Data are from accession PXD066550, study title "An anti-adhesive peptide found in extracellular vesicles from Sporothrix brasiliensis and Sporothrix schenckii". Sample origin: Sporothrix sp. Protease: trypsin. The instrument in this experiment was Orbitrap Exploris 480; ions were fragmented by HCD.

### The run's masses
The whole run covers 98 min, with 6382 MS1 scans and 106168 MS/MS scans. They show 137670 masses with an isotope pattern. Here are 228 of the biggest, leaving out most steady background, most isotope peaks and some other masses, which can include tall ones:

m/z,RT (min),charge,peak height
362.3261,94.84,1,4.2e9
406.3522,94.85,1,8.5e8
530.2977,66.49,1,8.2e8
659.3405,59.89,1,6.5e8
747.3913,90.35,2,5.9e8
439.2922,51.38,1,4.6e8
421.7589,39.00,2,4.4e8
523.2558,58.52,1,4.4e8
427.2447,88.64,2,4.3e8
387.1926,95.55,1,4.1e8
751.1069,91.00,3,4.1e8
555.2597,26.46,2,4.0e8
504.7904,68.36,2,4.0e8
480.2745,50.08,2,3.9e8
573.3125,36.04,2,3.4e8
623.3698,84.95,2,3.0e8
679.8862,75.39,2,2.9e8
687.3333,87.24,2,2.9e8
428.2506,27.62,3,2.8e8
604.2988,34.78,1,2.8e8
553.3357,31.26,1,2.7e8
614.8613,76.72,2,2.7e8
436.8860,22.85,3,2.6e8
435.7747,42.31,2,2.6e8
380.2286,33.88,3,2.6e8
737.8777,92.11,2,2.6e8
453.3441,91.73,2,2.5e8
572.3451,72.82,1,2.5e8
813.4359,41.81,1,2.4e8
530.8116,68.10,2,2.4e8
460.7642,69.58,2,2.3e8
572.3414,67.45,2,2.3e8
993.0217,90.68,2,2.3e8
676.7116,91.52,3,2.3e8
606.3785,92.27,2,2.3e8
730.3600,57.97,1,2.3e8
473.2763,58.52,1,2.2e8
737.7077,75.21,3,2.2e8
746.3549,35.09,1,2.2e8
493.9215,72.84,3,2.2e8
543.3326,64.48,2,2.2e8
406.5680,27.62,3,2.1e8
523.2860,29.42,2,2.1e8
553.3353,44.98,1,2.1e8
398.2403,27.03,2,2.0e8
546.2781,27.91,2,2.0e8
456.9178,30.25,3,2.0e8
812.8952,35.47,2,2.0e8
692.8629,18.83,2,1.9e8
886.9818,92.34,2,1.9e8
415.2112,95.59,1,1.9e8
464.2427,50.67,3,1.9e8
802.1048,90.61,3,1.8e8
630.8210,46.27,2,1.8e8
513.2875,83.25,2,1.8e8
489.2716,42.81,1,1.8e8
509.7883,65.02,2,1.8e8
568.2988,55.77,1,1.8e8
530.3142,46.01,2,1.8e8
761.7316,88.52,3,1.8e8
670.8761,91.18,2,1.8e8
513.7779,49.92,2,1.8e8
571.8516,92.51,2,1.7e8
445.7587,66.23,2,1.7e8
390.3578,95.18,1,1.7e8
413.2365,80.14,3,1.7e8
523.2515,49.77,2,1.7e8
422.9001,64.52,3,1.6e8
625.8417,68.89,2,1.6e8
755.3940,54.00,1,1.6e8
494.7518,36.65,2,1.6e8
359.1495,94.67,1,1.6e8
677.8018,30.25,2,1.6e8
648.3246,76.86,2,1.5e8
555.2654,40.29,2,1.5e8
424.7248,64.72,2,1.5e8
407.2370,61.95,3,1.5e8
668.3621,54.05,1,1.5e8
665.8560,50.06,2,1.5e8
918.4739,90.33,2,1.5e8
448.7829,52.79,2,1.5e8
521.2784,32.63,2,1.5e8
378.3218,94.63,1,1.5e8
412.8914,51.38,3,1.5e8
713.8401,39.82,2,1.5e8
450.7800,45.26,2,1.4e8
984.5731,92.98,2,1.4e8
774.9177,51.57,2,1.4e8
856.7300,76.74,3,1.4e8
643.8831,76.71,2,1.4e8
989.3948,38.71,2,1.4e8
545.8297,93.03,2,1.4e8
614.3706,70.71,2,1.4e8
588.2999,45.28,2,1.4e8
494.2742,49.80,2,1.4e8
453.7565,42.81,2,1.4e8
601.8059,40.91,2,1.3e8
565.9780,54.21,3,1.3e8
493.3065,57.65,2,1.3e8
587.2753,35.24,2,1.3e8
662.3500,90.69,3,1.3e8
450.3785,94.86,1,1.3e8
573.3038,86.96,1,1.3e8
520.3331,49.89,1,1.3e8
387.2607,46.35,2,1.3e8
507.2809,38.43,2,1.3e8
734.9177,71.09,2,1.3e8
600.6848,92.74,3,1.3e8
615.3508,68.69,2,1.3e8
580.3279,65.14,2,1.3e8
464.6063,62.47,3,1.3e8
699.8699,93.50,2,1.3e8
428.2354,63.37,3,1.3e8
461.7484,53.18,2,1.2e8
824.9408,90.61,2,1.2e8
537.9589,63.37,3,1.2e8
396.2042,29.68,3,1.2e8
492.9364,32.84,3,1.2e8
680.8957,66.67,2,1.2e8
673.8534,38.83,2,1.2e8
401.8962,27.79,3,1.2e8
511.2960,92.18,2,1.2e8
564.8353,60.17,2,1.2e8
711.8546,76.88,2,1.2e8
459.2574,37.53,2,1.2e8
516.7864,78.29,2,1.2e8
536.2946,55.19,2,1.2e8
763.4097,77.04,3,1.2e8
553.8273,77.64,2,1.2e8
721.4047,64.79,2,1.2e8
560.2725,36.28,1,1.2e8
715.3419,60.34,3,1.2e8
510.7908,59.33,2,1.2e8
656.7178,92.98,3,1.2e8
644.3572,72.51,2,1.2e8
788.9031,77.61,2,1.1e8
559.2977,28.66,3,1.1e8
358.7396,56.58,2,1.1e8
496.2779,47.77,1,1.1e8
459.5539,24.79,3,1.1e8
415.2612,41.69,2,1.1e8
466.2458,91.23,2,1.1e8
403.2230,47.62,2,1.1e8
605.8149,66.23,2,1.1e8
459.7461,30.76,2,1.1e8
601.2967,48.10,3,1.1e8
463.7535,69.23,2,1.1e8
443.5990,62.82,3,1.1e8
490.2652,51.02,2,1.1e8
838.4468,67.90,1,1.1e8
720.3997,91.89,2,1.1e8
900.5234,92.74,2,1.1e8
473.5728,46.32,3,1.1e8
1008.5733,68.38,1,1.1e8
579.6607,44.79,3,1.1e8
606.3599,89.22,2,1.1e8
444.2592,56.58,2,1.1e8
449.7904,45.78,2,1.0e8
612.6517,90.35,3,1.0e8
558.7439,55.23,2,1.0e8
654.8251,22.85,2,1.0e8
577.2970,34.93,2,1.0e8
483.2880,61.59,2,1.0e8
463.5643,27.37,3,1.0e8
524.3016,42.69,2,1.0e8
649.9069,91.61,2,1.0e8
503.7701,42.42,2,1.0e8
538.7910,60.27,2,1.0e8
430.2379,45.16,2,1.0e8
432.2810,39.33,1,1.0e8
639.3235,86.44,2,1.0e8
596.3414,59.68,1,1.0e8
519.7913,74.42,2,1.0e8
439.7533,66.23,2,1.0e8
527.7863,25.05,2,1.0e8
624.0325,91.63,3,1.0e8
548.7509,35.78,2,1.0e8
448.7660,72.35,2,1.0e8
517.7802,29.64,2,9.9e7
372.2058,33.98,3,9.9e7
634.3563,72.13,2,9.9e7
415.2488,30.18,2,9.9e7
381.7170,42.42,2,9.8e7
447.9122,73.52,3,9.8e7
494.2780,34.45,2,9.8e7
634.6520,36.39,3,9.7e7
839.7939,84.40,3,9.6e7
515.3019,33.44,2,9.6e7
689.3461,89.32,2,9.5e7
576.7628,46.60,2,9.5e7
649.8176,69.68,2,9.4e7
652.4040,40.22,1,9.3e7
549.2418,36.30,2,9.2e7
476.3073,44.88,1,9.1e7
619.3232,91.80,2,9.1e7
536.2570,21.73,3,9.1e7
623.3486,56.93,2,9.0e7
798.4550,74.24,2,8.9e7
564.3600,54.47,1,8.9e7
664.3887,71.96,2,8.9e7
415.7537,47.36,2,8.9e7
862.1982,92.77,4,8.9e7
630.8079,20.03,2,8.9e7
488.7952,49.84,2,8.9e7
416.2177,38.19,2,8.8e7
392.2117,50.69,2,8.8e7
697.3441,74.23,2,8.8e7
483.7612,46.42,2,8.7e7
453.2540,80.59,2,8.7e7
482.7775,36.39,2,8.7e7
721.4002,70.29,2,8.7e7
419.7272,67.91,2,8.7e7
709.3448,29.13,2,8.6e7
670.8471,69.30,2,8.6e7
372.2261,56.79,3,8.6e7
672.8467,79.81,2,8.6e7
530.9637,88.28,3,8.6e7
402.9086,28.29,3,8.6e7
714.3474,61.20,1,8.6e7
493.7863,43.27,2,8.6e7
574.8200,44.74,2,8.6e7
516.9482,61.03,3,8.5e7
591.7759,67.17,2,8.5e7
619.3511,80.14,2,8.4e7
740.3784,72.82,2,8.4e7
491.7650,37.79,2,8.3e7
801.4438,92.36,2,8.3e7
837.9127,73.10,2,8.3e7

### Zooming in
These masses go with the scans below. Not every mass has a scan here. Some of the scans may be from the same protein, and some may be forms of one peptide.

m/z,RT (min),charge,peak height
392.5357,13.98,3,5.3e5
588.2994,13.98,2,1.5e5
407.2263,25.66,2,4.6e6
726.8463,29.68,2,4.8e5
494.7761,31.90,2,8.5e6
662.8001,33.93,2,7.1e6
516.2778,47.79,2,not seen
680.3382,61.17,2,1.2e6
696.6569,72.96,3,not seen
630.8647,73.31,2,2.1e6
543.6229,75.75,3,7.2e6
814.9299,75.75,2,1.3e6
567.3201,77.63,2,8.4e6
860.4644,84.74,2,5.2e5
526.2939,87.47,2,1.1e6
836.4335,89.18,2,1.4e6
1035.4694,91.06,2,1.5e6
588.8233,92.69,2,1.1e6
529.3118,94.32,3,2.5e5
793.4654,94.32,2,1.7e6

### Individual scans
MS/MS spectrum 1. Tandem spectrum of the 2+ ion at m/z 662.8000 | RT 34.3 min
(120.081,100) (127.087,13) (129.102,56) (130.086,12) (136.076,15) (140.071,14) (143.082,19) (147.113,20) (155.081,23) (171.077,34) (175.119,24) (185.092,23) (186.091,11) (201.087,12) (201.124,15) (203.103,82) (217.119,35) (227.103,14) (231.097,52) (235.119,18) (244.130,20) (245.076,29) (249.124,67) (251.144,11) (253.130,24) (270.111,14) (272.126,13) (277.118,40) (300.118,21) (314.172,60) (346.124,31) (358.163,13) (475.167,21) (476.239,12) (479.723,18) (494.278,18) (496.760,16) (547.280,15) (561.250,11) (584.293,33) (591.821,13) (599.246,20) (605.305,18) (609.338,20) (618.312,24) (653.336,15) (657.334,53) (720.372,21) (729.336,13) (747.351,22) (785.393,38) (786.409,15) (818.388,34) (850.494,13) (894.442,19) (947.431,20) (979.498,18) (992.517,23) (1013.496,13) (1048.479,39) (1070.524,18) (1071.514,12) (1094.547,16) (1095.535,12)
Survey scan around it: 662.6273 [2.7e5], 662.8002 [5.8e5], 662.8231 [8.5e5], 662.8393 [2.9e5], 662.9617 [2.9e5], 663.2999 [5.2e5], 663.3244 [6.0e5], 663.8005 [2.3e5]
Peptide matches:
#1 FETEAEAAEEAK, 99%
Source protein: Obg-like ATPase 1 (OLA1, A0ABP0B6T6, Sporothrix eucalyptigena)
Marked peaks: [(147.113, "y1"), (476.239, "y4"), (618.312, "y6"), (747.351, "y7"), (818.388, "y8"), (947.431, "y9"), (1048.479, "y10"), (277.118, "b2"), (129.102, "y1-H2O"), (130.086, "y1-NH3"), (201.124, "y2-NH3"), (729.336, "y7-H2O"), (249.124, "a2"), (272.126, "internal-AEA"), (120.081, "imm F")]

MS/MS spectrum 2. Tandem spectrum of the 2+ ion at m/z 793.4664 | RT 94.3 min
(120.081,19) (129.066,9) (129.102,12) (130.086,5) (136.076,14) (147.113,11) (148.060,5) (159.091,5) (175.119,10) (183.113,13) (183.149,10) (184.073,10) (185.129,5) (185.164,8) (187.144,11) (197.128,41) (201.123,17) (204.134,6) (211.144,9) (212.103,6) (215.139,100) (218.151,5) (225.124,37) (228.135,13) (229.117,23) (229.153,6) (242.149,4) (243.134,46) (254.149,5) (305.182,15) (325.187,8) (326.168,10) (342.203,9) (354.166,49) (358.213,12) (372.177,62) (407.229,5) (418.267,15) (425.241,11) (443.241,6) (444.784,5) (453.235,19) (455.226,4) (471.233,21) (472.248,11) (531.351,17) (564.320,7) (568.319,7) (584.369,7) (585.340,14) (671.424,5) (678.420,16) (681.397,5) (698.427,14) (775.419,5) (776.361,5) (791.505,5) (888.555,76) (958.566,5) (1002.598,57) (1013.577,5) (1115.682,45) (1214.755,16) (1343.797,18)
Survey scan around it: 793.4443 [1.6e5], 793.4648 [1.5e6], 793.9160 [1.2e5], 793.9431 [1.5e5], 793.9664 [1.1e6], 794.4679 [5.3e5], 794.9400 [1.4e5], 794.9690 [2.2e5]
Peptide matches:
#1 EIEVINPLFLLSAK, 99%
Source protein: Obg-like ATPase 1 (OLA1, A0ABP0B6T6, Sporothrix eucalyptigena)
Marked peaks: [(147.113, "y1"), (218.151, "y2"), (305.182, "y3"), (418.267, "y4"), (531.351, "y5"), (678.420, "y6"), (791.505, "y7"), (888.555, "y8"), (444.784, "y8^2"), (1002.598, "y9"), (1115.682, "y10"), (1214.755, "y11"), (1343.797, "y12"), (243.134, "b2"), (372.177, "b3"), (129.102, "y1-H2O"), (130.086, "y1-NH3"), (201.123, "y2-NH3"), (225.124, "b2-H2O"), (354.166, "b3-H2O"), (453.235, "b4-H2O"), (215.139, "a2"), (183.149, "internal-PL-CO"), (211.144, "internal-PL"), (212.103, "internal-NP"), (228.135, "internal-IN"), (229.117, "internal-EV"), (325.187, "internal-INP"), (342.203, "internal-IEV"), (358.213, "internal-PLF"), (120.081, "imm F")]

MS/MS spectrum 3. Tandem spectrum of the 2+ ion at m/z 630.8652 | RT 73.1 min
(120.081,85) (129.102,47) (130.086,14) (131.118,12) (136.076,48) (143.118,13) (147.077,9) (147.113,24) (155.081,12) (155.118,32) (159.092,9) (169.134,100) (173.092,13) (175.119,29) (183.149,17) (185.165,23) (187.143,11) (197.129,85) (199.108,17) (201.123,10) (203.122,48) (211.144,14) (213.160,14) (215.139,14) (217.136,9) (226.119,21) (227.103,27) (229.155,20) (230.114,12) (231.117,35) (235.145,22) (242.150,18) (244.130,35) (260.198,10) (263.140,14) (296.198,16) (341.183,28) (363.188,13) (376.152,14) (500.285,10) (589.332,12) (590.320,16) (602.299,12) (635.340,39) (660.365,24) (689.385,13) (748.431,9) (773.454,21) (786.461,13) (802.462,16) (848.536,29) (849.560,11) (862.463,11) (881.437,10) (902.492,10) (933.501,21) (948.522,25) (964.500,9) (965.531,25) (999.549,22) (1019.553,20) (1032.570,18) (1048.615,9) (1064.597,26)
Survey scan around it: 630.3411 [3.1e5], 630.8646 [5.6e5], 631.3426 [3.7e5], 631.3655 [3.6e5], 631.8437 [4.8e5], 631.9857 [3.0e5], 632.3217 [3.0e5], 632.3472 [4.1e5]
Peptide matches:
#1 PVVYLVNLSEK, 99%
Source protein: Obg-like ATPase 1 (OLA1, A0ABP0B6T6, Sporothrix eucalyptigena)
Marked peaks: [(147.113, "y1"), (363.188, "y3"), (590.320, "y5"), (689.385, "y6"), (802.462, "y7"), (965.531, "y8"), (1064.597, "y9"), (197.129, "b2"), (296.198, "b3"), (129.102, "y1-H2O"), (130.086, "y1-NH3"), (169.134, "a2"), (136.076, "imm Y")]

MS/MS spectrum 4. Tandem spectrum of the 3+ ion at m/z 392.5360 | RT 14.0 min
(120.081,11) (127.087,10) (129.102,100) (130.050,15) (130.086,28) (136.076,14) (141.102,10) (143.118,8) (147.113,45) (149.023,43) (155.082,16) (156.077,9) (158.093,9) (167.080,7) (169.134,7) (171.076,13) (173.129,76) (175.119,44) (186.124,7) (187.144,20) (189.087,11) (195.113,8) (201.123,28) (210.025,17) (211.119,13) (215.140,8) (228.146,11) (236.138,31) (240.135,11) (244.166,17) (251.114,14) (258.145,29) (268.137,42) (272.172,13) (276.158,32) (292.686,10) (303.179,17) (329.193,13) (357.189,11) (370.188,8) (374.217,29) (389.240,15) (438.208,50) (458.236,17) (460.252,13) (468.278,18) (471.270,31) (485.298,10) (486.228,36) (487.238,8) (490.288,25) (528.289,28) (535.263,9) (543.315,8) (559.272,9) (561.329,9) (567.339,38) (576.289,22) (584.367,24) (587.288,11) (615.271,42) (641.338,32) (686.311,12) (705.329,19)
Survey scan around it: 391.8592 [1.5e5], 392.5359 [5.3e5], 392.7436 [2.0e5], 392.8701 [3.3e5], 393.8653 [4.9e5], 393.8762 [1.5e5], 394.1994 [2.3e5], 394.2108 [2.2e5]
Peptide matches:
#1 AREEEATIEK, 99%
Source protein: Obg-like ATPase 1 (OLA1, A0ABP0B6T6, Sporothrix eucalyptigena)
Marked peaks: [(147.113, "y1"), (276.158, "y2"), (389.240, "y3"), (490.288, "y4"), (561.329, "y5"), (228.146, "b2"), (357.189, "b3"), (486.228, "b4"), (615.271, "b5"), (686.311, "b6"), (129.102, "y1-H2O"), (130.086, "y1-NH3"), (258.145, "y2-H2O"), (543.315, "y5-H2O"), (211.119, "b2-NH3"), (329.193, "a3"), (458.236, "a4")]

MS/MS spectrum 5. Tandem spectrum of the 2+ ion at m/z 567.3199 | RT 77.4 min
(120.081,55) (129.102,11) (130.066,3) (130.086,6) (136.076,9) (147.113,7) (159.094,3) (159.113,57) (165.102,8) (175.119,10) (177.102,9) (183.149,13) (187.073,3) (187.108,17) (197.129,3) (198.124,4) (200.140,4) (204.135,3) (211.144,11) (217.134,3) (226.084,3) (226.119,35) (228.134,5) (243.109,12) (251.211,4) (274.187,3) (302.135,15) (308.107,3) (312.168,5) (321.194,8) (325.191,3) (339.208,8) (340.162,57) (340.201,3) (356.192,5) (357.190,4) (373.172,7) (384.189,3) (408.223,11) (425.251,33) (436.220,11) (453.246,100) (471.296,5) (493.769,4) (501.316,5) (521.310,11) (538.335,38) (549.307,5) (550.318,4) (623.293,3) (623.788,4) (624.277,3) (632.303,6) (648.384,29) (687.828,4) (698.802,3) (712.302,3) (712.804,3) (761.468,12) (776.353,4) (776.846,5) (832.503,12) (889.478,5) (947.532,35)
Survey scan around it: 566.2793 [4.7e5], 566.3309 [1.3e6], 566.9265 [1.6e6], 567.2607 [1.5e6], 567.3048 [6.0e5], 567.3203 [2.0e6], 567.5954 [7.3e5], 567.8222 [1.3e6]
Peptide matches:
#1 SVDAIFQVVR, 99%
Source protein: Obg-like ATPase 1 (OLA1, A0ABP0B6T6, Sporothrix eucalyptigena)
Marked peaks: [(175.119, "y1"), (274.187, "y2"), (501.316, "y4"), (648.384, "y5"), (761.468, "y6"), (832.503, "y7"), (947.532, "y8"), (187.108, "b2"), (302.135, "b3"), (373.172, "b4"), (159.113, "a2"), (120.081, "imm F")]

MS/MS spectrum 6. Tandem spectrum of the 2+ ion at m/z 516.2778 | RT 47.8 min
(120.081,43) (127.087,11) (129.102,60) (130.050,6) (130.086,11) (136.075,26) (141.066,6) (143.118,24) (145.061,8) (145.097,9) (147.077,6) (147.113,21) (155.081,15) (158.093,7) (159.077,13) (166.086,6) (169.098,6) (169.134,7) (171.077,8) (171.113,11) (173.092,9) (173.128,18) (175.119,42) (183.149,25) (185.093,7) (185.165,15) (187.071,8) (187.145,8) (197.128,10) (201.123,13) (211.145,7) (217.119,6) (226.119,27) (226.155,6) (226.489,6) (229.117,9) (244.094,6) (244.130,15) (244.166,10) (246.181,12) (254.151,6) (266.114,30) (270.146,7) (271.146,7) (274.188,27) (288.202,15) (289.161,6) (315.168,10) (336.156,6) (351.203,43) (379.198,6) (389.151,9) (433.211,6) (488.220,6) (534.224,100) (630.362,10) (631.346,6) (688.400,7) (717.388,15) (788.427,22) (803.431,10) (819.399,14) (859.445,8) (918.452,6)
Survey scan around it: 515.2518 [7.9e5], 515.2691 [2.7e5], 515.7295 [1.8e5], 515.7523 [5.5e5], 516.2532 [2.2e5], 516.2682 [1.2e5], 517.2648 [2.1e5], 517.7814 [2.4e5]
Peptide matches:
#1 [Carbamyl]-TVASGAIDVR, 85%
Source protein: DUF5672 domain-containing protein (SEPCBS119000_005382, A0ABP0DX99, Sporothrix epigloea)
Marked peaks: [(175.119, "y1"), (274.188, "y2"), (630.362, "y6"), (717.388, "y7"), (788.427, "y8"), (145.061, "b1"), (244.130, "b2"), (315.168, "b3"), (158.093, "y1-NH3"), (226.119, "b2-H2O")]

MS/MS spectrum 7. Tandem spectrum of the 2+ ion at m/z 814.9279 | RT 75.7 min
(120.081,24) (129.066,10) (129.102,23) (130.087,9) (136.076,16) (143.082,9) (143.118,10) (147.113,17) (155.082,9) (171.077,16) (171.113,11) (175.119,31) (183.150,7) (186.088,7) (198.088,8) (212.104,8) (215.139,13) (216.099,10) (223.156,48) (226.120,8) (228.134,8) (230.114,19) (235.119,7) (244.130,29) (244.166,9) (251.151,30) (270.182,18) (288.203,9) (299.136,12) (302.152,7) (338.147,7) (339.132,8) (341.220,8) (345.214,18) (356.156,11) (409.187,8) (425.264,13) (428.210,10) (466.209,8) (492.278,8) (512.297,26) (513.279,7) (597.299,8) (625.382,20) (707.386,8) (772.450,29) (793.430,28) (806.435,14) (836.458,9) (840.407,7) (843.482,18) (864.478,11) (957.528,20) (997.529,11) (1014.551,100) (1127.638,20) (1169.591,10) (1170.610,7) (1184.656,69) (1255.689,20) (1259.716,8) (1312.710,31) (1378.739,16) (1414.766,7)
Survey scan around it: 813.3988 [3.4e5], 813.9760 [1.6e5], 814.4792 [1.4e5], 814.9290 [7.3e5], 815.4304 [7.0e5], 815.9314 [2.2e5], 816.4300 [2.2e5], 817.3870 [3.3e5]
Peptide matches:
#1 GASTGAGLGNAFLSHIR, 99%
Source protein: Obg-like ATPase 1 (OLA1, A0ABP0B6T6, Sporothrix eucalyptigena)
Marked peaks: [(175.119, "y1"), (288.203, "y2"), (425.264, "y3"), (512.297, "y4"), (625.382, "y5"), (772.450, "y6"), (843.482, "y7"), (957.528, "y8"), (1014.551, "y9"), (1127.638, "y10"), (1184.656, "y11"), (1255.689, "y12"), (1312.710, "y13"), (707.386, "y14^2"), (129.066, "b2"), (216.099, "b3"), (997.529, "y9-NH3"), (198.088, "b3-H2O"), (299.136, "b4-H2O"), (356.156, "b5-H2O"), (597.299, "b8-H2O"), (143.118, "internal-GL-CO"), (171.113, "internal-GL"), (186.088, "internal-NA"), (212.104, "internal-TGA-H2O"), (223.156, "internal-HI-CO"), (228.134, "internal-GLG"), (230.114, "internal-TGA"), (251.151, "internal-HI"), (120.081, "imm F")]

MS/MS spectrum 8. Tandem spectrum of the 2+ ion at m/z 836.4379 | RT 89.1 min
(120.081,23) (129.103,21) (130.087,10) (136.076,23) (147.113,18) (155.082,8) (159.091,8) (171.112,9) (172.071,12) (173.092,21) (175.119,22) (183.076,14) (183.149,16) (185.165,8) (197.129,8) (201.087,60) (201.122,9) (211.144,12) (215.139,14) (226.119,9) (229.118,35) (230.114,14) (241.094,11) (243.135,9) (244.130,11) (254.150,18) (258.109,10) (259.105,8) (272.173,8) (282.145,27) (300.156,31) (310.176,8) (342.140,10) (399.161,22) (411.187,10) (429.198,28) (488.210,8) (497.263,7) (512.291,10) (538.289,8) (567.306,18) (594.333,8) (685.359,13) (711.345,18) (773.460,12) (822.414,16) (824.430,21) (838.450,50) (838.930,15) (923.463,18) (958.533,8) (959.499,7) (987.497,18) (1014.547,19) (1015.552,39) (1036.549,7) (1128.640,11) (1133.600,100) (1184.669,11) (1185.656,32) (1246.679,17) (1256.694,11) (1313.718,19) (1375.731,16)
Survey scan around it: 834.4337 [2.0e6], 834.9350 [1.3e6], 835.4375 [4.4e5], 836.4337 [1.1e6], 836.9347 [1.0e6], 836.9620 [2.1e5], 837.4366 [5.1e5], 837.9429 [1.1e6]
Peptide matches:
#1 [Carbamyl]-GASTGAGLGNAFLSHIR, 35%
Source protein: Obg-like ATPase 1 (OLA1, A0ABP0B6T6, Sporothrix eucalyptigena), if the peptide is right
Marked peaks: [(175.119, "y1"), (512.291, "y4"), (1014.547, "y9"), (1184.669, "y11"), (172.071, "b2"), (259.105, "b3"), (488.210, "b6"), (241.094, "b3-H2O"), (342.140, "b4-H2O"), (399.161, "b5-H2O"), (120.081, "imm F")]

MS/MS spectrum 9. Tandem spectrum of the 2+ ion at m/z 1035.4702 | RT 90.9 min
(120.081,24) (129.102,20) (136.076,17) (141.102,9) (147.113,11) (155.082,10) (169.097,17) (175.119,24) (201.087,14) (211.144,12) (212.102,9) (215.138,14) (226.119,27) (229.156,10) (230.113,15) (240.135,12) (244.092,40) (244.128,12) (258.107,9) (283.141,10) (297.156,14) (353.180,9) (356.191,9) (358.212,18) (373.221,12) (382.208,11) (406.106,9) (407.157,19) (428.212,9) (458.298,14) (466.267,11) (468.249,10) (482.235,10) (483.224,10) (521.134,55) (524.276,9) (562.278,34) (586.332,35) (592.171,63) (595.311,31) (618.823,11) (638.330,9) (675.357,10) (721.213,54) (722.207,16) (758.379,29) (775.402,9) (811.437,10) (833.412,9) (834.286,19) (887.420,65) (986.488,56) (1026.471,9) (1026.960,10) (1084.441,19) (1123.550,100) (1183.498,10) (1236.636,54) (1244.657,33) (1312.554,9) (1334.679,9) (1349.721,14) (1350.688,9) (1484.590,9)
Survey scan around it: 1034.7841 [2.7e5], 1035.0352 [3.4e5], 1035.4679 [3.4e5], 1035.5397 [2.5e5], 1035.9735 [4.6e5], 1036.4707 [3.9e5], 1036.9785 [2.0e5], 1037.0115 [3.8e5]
Peptide matches:
#1 C[Pyro-carbamidomethyl]FDDAEIIHVEGDVNPTR, 70%
Source protein: Obg-like ATPase 1 (OLA1, A0ABP0B6T6, Sporothrix eucalyptigena), if the peptide is right
Marked peaks: [(175.119, "y1"), (373.221, "y3"), (586.332, "y5"), (758.379, "y7"), (887.420, "y8"), (986.488, "y9"), (1123.550, "y10"), (562.278, "y10^2"), (1236.636, "y11"), (618.823, "y11^2"), (1349.721, "y12"), (675.357, "y12^2"), (775.402, "y14^2"), (406.106, "b3"), (521.134, "b4"), (592.171, "b5"), (721.213, "b6"), (1084.441, "b9"), (1183.498, "b10"), (1312.554, "b11"), (1484.590, "b13"), (356.191, "y3-NH3"), (1026.471, "prec-H2O^2"), (1026.960, "prec-NH3^2"), (201.087, "internal-AE"), (212.102, "internal-NP"), (120.081, "imm F")]

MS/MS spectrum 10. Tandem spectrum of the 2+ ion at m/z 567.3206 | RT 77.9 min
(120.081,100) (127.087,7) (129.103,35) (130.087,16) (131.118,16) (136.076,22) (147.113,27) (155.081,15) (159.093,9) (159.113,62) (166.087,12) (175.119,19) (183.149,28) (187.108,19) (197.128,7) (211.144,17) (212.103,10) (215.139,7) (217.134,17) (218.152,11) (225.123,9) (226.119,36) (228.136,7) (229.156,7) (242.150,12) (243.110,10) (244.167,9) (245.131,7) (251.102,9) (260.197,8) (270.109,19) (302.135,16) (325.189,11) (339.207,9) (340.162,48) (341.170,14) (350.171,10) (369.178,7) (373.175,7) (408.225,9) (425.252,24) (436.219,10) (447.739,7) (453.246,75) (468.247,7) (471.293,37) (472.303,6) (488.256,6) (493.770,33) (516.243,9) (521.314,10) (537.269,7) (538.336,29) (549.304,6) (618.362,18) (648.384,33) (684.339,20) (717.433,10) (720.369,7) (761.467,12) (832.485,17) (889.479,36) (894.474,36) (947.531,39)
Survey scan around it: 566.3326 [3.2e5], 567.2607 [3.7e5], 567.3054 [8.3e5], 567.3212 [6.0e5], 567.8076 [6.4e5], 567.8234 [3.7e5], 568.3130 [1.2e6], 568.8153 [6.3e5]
The same precursor as scan 5. Recurring here: scan 5's b2, b3, b4, y1, y5, y6 and y8.
Peptide matches:
#1 SVDAIFQVVR, 99%
Source protein: Obg-like ATPase 1 (OLA1, A0ABP0B6T6, Sporothrix eucalyptigena)
Marked peaks: [(175.119, "y1"), (648.384, "y5"), (761.467, "y6"), (947.531, "y8"), (187.108, "b2"), (302.135, "b3"), (373.175, "b4"), (468.247, "b5-H2O"), (159.113, "a2"), (120.081, "imm F")]
Apparently also in the isolation window: FPGDVFPNLK, charge 2, m/z 567.30; its peaks: y1 147.113, y2 260.197, y4 471.293, b5 516.243, y5 618.362, y6 717.433, y8 889.479

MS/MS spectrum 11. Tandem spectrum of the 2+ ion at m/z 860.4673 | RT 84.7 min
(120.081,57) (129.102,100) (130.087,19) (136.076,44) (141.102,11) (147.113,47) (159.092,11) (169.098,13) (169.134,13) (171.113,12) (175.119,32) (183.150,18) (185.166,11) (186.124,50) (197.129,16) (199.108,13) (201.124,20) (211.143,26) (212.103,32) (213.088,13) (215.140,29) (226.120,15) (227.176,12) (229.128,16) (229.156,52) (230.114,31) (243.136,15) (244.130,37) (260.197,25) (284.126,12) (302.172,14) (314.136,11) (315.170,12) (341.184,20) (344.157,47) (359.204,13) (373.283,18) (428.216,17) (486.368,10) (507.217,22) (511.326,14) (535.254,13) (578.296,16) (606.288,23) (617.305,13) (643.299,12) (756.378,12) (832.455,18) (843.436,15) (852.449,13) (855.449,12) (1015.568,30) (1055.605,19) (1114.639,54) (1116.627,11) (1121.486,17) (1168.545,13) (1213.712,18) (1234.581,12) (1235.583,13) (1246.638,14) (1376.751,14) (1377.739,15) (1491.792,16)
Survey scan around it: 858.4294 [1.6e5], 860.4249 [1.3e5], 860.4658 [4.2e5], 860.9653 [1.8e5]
Peptide matches:
#1 [Carbamyl]-GKDYVVEDGDILLIK, 80%
#2 GK[Carbamyl]DYVVEDGDILLIK, 5%
Source protein: Obg-like ATPase 1 (OLA1, A0ABP0B6T6, Sporothrix eucalyptigena)
Marked peaks (best match): [(147.113, "y1"), (260.197, "y2"), (373.283, "y3"), (486.368, "y4"), (1015.568, "y9"), (1114.639, "y10"), (1213.712, "y11"), (1376.751, "y12"), (1491.792, "y13"), (229.128, "b2"), (344.157, "b3"), (507.217, "b4"), (606.288, "b5"), (1121.486, "b10"), (1234.581, "b11"), (129.102, "y1-H2O"), (130.087, "y1-NH3"), (212.103, "b2-NH3"), (578.296, "a5"), (136.076, "imm Y"), (1235.583, "b11 13C")]

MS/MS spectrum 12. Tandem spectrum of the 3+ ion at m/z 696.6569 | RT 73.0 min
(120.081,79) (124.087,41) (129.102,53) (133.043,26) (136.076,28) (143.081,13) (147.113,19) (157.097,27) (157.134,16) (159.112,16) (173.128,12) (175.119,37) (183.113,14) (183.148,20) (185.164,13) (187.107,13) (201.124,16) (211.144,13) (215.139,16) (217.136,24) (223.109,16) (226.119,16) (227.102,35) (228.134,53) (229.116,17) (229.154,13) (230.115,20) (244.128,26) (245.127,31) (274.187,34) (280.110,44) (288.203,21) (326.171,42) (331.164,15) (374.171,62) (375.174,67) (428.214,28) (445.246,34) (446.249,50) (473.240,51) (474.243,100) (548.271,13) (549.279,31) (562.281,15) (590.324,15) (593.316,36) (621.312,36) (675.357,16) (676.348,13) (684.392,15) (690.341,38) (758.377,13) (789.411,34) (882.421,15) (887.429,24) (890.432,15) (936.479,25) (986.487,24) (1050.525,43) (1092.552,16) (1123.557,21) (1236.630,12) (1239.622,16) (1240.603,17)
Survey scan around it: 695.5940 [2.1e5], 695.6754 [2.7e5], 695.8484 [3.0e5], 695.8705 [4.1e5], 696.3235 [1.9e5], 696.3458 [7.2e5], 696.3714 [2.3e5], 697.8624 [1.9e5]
Peptide matches:
#1 C[Carbamidomethyl]FDDAEIIHVEGDVNPTR isolated at M+1, 90%
Source protein: Obg-like ATPase 1 (OLA1, A0ABP0B6T6, Sporothrix eucalyptigena)
Marked peaks: [(175.119, "y1"), (758.377, "y7"), (887.429, "y8"), (986.487, "y9"), (1123.557, "y10"), (562.281, "y10^2"), (1236.630, "y11"), (675.357, "y12^2"), (890.432, "y16^2"), (133.043, "a1"), (280.110, "a2"), (120.081, "imm F")]

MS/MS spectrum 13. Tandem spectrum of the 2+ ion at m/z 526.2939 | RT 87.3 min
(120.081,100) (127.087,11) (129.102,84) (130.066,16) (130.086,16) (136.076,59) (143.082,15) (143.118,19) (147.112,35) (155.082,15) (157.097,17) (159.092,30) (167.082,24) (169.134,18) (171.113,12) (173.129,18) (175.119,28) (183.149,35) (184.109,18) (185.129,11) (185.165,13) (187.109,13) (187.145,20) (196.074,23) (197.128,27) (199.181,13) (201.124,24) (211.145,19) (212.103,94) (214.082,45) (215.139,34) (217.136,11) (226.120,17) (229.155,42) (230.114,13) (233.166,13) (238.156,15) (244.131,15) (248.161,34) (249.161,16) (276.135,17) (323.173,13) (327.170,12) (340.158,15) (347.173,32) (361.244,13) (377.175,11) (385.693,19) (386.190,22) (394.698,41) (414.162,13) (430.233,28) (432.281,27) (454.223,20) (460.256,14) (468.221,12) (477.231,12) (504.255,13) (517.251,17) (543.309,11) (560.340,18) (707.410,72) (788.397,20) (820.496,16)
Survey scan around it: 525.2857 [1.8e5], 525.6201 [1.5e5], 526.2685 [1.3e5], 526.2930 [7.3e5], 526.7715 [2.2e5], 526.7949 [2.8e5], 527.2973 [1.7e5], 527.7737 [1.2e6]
Peptide matches:
#1 [Carbamyl]-STLFQAITK, 85%
Source protein: Obg-like ATPase 1 (OLA1, A0ABP0B6T6, Sporothrix eucalyptigena)
Marked peaks: [(147.112, "y1"), (248.161, "y2"), (361.244, "y3"), (432.281, "y4"), (560.340, "y5"), (707.410, "y6"), (820.496, "y7"), (129.102, "y1-H2O"), (130.086, "y1-NH3"), (543.309, "y5-NH3"), (214.082, "b2-H2O"), (327.170, "b3-H2O"), (347.173, "internal-FQA"), (460.256, "internal-LFQA"), (120.081, "imm F")]

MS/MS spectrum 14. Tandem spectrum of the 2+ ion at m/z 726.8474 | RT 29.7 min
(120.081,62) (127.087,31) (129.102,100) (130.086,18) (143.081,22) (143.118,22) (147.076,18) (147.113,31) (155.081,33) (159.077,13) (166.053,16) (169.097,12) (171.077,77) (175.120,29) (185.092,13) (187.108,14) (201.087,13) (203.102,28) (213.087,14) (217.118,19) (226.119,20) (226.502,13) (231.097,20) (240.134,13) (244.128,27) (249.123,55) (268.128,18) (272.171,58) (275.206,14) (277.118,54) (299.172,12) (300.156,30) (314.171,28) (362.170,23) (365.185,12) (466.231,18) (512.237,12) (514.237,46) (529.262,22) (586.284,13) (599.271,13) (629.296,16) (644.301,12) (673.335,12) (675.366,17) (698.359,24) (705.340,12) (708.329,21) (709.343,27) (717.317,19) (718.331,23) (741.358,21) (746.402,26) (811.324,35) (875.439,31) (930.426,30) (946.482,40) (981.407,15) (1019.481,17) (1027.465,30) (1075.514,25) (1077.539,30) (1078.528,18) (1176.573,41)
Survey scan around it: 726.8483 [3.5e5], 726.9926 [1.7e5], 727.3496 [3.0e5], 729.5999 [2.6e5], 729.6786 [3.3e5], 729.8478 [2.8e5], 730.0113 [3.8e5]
Relative to scan 1, this peptide measures about 128.09 Da heavier. Shared peaks include that scan's b2 and y1. Moved by the same mass: scan 1's y6 to 746.402 (y7 here), y7 to 875.439 (y8 here), y8 to 946.482 (y9 here), y9 to 1075.514 (y10 here), y10 to 1176.573 (y11 here).
Peptide matches:
#1 FETEAEAAEEAKK, 99%
Source protein: Obg-like ATPase 1 (OLA1, A0ABP0B6T6, Sporothrix eucalyptigena)
Marked peaks: [(147.113, "y1"), (275.206, "y2"), (675.366, "y6"), (746.402, "y7"), (875.439, "y8"), (946.482, "y9"), (1075.514, "y10"), (1176.573, "y11"), (277.118, "b2"), (129.102, "y1-H2O"), (130.086, "y1-NH3"), (529.262, "y10-H2O^2"), (644.301, "y12-H2O^2"), (249.123, "a2"), (718.331, "prec-NH3^2"), (120.081, "imm F")]

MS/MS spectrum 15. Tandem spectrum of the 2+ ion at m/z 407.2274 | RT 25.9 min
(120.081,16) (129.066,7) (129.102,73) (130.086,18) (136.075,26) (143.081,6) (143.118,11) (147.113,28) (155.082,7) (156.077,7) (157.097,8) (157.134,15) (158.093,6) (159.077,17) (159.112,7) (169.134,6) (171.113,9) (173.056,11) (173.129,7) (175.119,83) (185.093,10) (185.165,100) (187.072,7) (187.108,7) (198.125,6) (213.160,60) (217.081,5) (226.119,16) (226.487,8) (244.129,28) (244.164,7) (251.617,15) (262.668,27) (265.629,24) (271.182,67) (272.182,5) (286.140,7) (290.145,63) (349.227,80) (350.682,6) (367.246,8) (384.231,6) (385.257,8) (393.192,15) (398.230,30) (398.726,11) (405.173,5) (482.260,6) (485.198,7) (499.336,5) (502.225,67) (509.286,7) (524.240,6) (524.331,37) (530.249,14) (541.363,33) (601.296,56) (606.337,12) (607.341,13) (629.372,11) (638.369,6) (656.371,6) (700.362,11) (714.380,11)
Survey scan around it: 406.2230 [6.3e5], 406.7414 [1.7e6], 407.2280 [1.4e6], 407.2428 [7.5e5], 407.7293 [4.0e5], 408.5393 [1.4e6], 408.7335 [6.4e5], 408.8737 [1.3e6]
Peptide matches:
#1 VIVPDDR, 99%
Source protein: a variant or close relative of Obg-like ATPase 1 (OLA1, A0ABP0B6T6, Sporothrix eucalyptigena)
Marked peaks: [(175.119, "y1"), (290.145, "y2"), (405.173, "y3"), (502.225, "y4"), (251.617, "y4^2"), (601.296, "y5"), (714.380, "y6"), (213.160, "b2"), (158.093, "y1-NH3"), (485.198, "y4-NH3"), (185.165, "a2")]

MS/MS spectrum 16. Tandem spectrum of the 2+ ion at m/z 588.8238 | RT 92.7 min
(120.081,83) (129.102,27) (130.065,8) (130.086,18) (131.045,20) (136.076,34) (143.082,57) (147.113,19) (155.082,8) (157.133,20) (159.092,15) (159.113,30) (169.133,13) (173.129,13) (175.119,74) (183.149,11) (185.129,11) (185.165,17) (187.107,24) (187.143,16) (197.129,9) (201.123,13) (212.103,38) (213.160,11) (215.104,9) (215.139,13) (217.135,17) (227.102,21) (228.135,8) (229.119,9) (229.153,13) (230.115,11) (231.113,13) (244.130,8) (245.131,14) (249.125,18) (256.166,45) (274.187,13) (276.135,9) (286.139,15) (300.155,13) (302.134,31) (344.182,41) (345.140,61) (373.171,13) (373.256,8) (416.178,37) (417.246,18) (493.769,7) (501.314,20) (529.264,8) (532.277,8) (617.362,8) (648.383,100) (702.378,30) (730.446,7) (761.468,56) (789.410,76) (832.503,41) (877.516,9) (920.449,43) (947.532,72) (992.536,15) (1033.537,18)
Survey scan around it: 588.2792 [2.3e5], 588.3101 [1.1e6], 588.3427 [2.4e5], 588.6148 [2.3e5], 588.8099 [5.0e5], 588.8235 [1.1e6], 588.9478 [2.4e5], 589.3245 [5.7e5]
Against scan 10, the neutral mass is about 43.01 Da heavier. Recurring here: scan 10's y1, y5, y6 and y8. Shifted by that mass: scan 10's b2 to 230.115, b3 to 345.140, b4 to 416.178.
Peptide matches:
#1 [Carbamyl]-SVDAIFQVVR, 90%
Source protein: Obg-like ATPase 1 (OLA1, A0ABP0B6T6, Sporothrix eucalyptigena)
Marked peaks: [(175.119, "y1"), (274.187, "y2"), (373.256, "y3"), (501.314, "y4"), (648.383, "y5"), (761.468, "y6"), (832.503, "y7"), (947.532, "y8"), (131.045, "b1"), (230.115, "b2"), (345.140, "b3"), (416.178, "b4"), (529.264, "b5"), (212.103, "b2-H2O"), (157.133, "internal-AI-CO"), (185.129, "internal-AI"), (187.107, "internal-VD-CO"), (215.104, "internal-VD"), (228.135, "internal-QV"), (276.135, "internal-FQ"), (286.139, "internal-VDA"), (300.155, "internal-DAI"), (120.081, "imm F")]

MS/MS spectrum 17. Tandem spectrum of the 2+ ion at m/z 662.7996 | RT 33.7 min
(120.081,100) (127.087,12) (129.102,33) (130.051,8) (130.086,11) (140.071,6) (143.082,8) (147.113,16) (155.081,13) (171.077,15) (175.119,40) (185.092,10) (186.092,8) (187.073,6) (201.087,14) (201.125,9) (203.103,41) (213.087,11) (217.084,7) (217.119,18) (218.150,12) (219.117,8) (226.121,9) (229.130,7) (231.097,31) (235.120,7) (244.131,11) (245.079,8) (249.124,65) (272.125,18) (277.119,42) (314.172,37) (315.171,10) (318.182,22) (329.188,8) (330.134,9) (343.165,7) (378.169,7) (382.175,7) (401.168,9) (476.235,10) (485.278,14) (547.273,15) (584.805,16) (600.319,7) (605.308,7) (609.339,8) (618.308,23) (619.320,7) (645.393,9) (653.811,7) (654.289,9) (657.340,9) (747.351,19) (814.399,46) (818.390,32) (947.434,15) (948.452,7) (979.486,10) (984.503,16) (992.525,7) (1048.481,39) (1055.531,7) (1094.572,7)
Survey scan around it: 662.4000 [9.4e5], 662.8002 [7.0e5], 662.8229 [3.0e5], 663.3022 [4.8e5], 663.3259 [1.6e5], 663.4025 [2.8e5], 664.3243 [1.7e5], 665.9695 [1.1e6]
The same precursor as scan 1. The peaks in common include that scan's b2, y1, y4, y6, y7, y8, y9 and y10.
Peptide matches:
#1 FETEAEAAEEAK, 99%
Source protein: Obg-like ATPase 1 (OLA1, A0ABP0B6T6, Sporothrix eucalyptigena)
Marked peaks: [(147.113, "y1"), (218.150, "y2"), (476.235, "y4"), (547.273, "y5"), (618.308, "y6"), (747.351, "y7"), (818.390, "y8"), (947.434, "y9"), (1048.481, "y10"), (277.119, "b2"), (378.169, "b3"), (129.102, "y1-H2O"), (130.086, "y1-NH3"), (201.125, "y2-NH3"), (249.124, "a2"), (654.289, "prec-NH3^2"), (143.082, "internal-AA"), (201.087, "internal-EA"), (203.103, "internal-ET-CO"), (213.087, "internal-ET-H2O"), (231.097, "internal-ET"), (272.125, "internal-AEA"), (343.165, "internal-AEAA"), (401.168, "internal-EAEA"), (120.081, "imm F")]

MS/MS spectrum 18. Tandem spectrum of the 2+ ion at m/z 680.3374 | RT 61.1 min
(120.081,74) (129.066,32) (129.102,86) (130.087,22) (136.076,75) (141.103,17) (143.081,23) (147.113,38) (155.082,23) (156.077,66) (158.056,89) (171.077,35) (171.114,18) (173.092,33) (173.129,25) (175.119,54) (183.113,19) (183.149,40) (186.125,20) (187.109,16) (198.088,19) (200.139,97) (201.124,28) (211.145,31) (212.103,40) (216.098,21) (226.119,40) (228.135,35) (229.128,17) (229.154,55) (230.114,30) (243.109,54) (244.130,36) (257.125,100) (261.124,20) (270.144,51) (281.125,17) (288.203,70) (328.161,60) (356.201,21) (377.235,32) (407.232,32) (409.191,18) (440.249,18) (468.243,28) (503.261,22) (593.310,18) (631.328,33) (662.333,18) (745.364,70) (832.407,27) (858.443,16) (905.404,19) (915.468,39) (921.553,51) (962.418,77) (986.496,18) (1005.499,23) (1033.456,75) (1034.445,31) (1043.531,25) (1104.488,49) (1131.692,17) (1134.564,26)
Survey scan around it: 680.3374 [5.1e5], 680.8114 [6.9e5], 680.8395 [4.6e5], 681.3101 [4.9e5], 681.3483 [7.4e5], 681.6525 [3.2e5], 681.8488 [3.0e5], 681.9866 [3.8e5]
Compared with scan 7, the neutral mass is about 269.18 Da lighter. Shared peaks include that scan's b2 and b3. Shifted by that mass: that scan's y4 to 243.109 (y2 here), y6 to 503.261 (y4 here), y9 to 745.364 (y7 here), y10 to 858.443 (y8 here), y11 to 915.468 (y9 here).
Peptide matches:
#1 GASTGAGLGNAFLSH, 99%
Source protein: Obg-like ATPase 1 (OLA1, A0ABP0B6T6, Sporothrix eucalyptigena)
Marked peaks: [(156.077, "y1"), (243.109, "y2"), (503.261, "y4"), (745.364, "y7"), (858.443, "y8"), (915.468, "y9"), (986.496, "y10"), (1043.531, "y11"), (129.066, "b2"), (216.098, "b3"), (198.088, "b3-H2O"), (120.081, "imm F")]

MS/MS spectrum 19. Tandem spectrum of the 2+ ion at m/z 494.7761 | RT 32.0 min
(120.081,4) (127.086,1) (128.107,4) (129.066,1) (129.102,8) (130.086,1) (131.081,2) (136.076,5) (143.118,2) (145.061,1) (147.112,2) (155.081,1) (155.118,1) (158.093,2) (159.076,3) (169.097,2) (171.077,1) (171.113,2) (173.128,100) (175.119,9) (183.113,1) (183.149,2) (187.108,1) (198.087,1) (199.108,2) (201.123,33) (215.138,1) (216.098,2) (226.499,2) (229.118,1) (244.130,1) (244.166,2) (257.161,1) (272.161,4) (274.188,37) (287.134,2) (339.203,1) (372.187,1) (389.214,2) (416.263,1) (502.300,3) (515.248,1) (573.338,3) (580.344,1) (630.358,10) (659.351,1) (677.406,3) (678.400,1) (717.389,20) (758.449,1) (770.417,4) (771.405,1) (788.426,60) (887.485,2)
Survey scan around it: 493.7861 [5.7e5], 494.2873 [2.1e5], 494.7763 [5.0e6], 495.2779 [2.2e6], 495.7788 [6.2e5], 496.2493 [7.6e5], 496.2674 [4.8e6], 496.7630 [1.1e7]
Compared with scan 6, this peptide measures about 43.00 Da lighter. Shared peaks include that scan's y1, y2, y6, y7 and y8. Moved by the same mass: that scan's b2 to 201.123, b3 to 272.161.
Peptide matches:
#1 TVASGAIDVR, 99%
Source protein: DUF5672 domain-containing protein (SEPCBS119000_005382, A0ABP0DX99, Sporothrix epigloea)
Marked peaks: [(175.119, "y1"), (274.188, "y2"), (389.214, "y3"), (502.300, "y4"), (573.338, "y5"), (630.358, "y6"), (717.389, "y7"), (788.426, "y8"), (201.123, "b2"), (272.161, "b3"), (158.093, "y1-NH3"), (257.161, "y2-NH3"), (372.187, "y3-NH3"), (770.417, "y8-H2O"), (771.405, "y8-NH3"), (183.113, "b2-H2O"), (173.128, "a2"), (244.166, "a3"), (129.066, "internal-GA"), (131.081, "internal-AS-CO"), (143.118, "internal-VA-CO"), (145.061, "internal-SG"), (159.076, "internal-AS"), (171.113, "internal-VA"), (198.087, "internal-ASG-H2O"), (216.098, "internal-ASG"), (229.118, "internal-ID"), (287.134, "internal-ASGA")]

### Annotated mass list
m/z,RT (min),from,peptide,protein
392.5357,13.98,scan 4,AREEEATIEK,OLA1
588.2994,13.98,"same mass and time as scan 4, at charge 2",AREEEATIEK,OLA1
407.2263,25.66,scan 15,VIVPDDR,a variant or close relative of OLA1
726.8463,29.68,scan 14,FETEAEAAEEAKK,OLA1
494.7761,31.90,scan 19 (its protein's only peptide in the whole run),TVASGAIDVR,DUF5672 domain-containing protein (A0ABP0DX99) (rests on one peptide)
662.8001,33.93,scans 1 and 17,FETEAEAAEEAK,OLA1
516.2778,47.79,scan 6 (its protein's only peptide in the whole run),[Carbamyl]-TVASGAIDVR,DUF5672 domain-containing protein (A0ABP0DX99) (rests on one peptide)
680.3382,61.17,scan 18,GASTGAGLGNAFLSH,OLA1
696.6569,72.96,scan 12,C[Carbamidomethyl]FDDAEIIHVEGDVNPTR isolated at M+1,OLA1
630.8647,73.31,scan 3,PVVYLVNLSEK,OLA1
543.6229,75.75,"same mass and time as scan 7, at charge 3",GASTGAGLGNAFLSHIR,OLA1
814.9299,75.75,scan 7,GASTGAGLGNAFLSHIR,OLA1
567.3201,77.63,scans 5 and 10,SVDAIFQVVR,OLA1
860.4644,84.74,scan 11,[Carbamyl]-GKDYVVEDGDILLIK (site uncertain),OLA1
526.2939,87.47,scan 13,[Carbamyl]-STLFQAITK,OLA1
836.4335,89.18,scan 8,[Carbamyl]-GASTGAGLGNAFLSHIR (only a guess),"OLA1, if the peptide is right"
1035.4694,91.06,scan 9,C[Pyro-carbamidomethyl]FDDAEIIHVEGDVNPTR (uncertain),"OLA1, if the peptide is right"
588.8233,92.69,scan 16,[Carbamyl]-SVDAIFQVVR,OLA1
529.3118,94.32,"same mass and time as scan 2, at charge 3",EIEVINPLFLLSAK,OLA1
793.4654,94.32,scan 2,EIEVINPLFLLSAK,OLA1

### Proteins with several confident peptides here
- Scans 1, 2, 3, 4, 5, 7, 10, 11, 12, 13, 14, 15, 16, 17 and 18: 12 peptides of Obg-like ATPase 1 (OLA1, A0ABP0B6T6, Sporothrix eucalyptigena) or of its close relatives. Scans 8 and 9 may belong here too.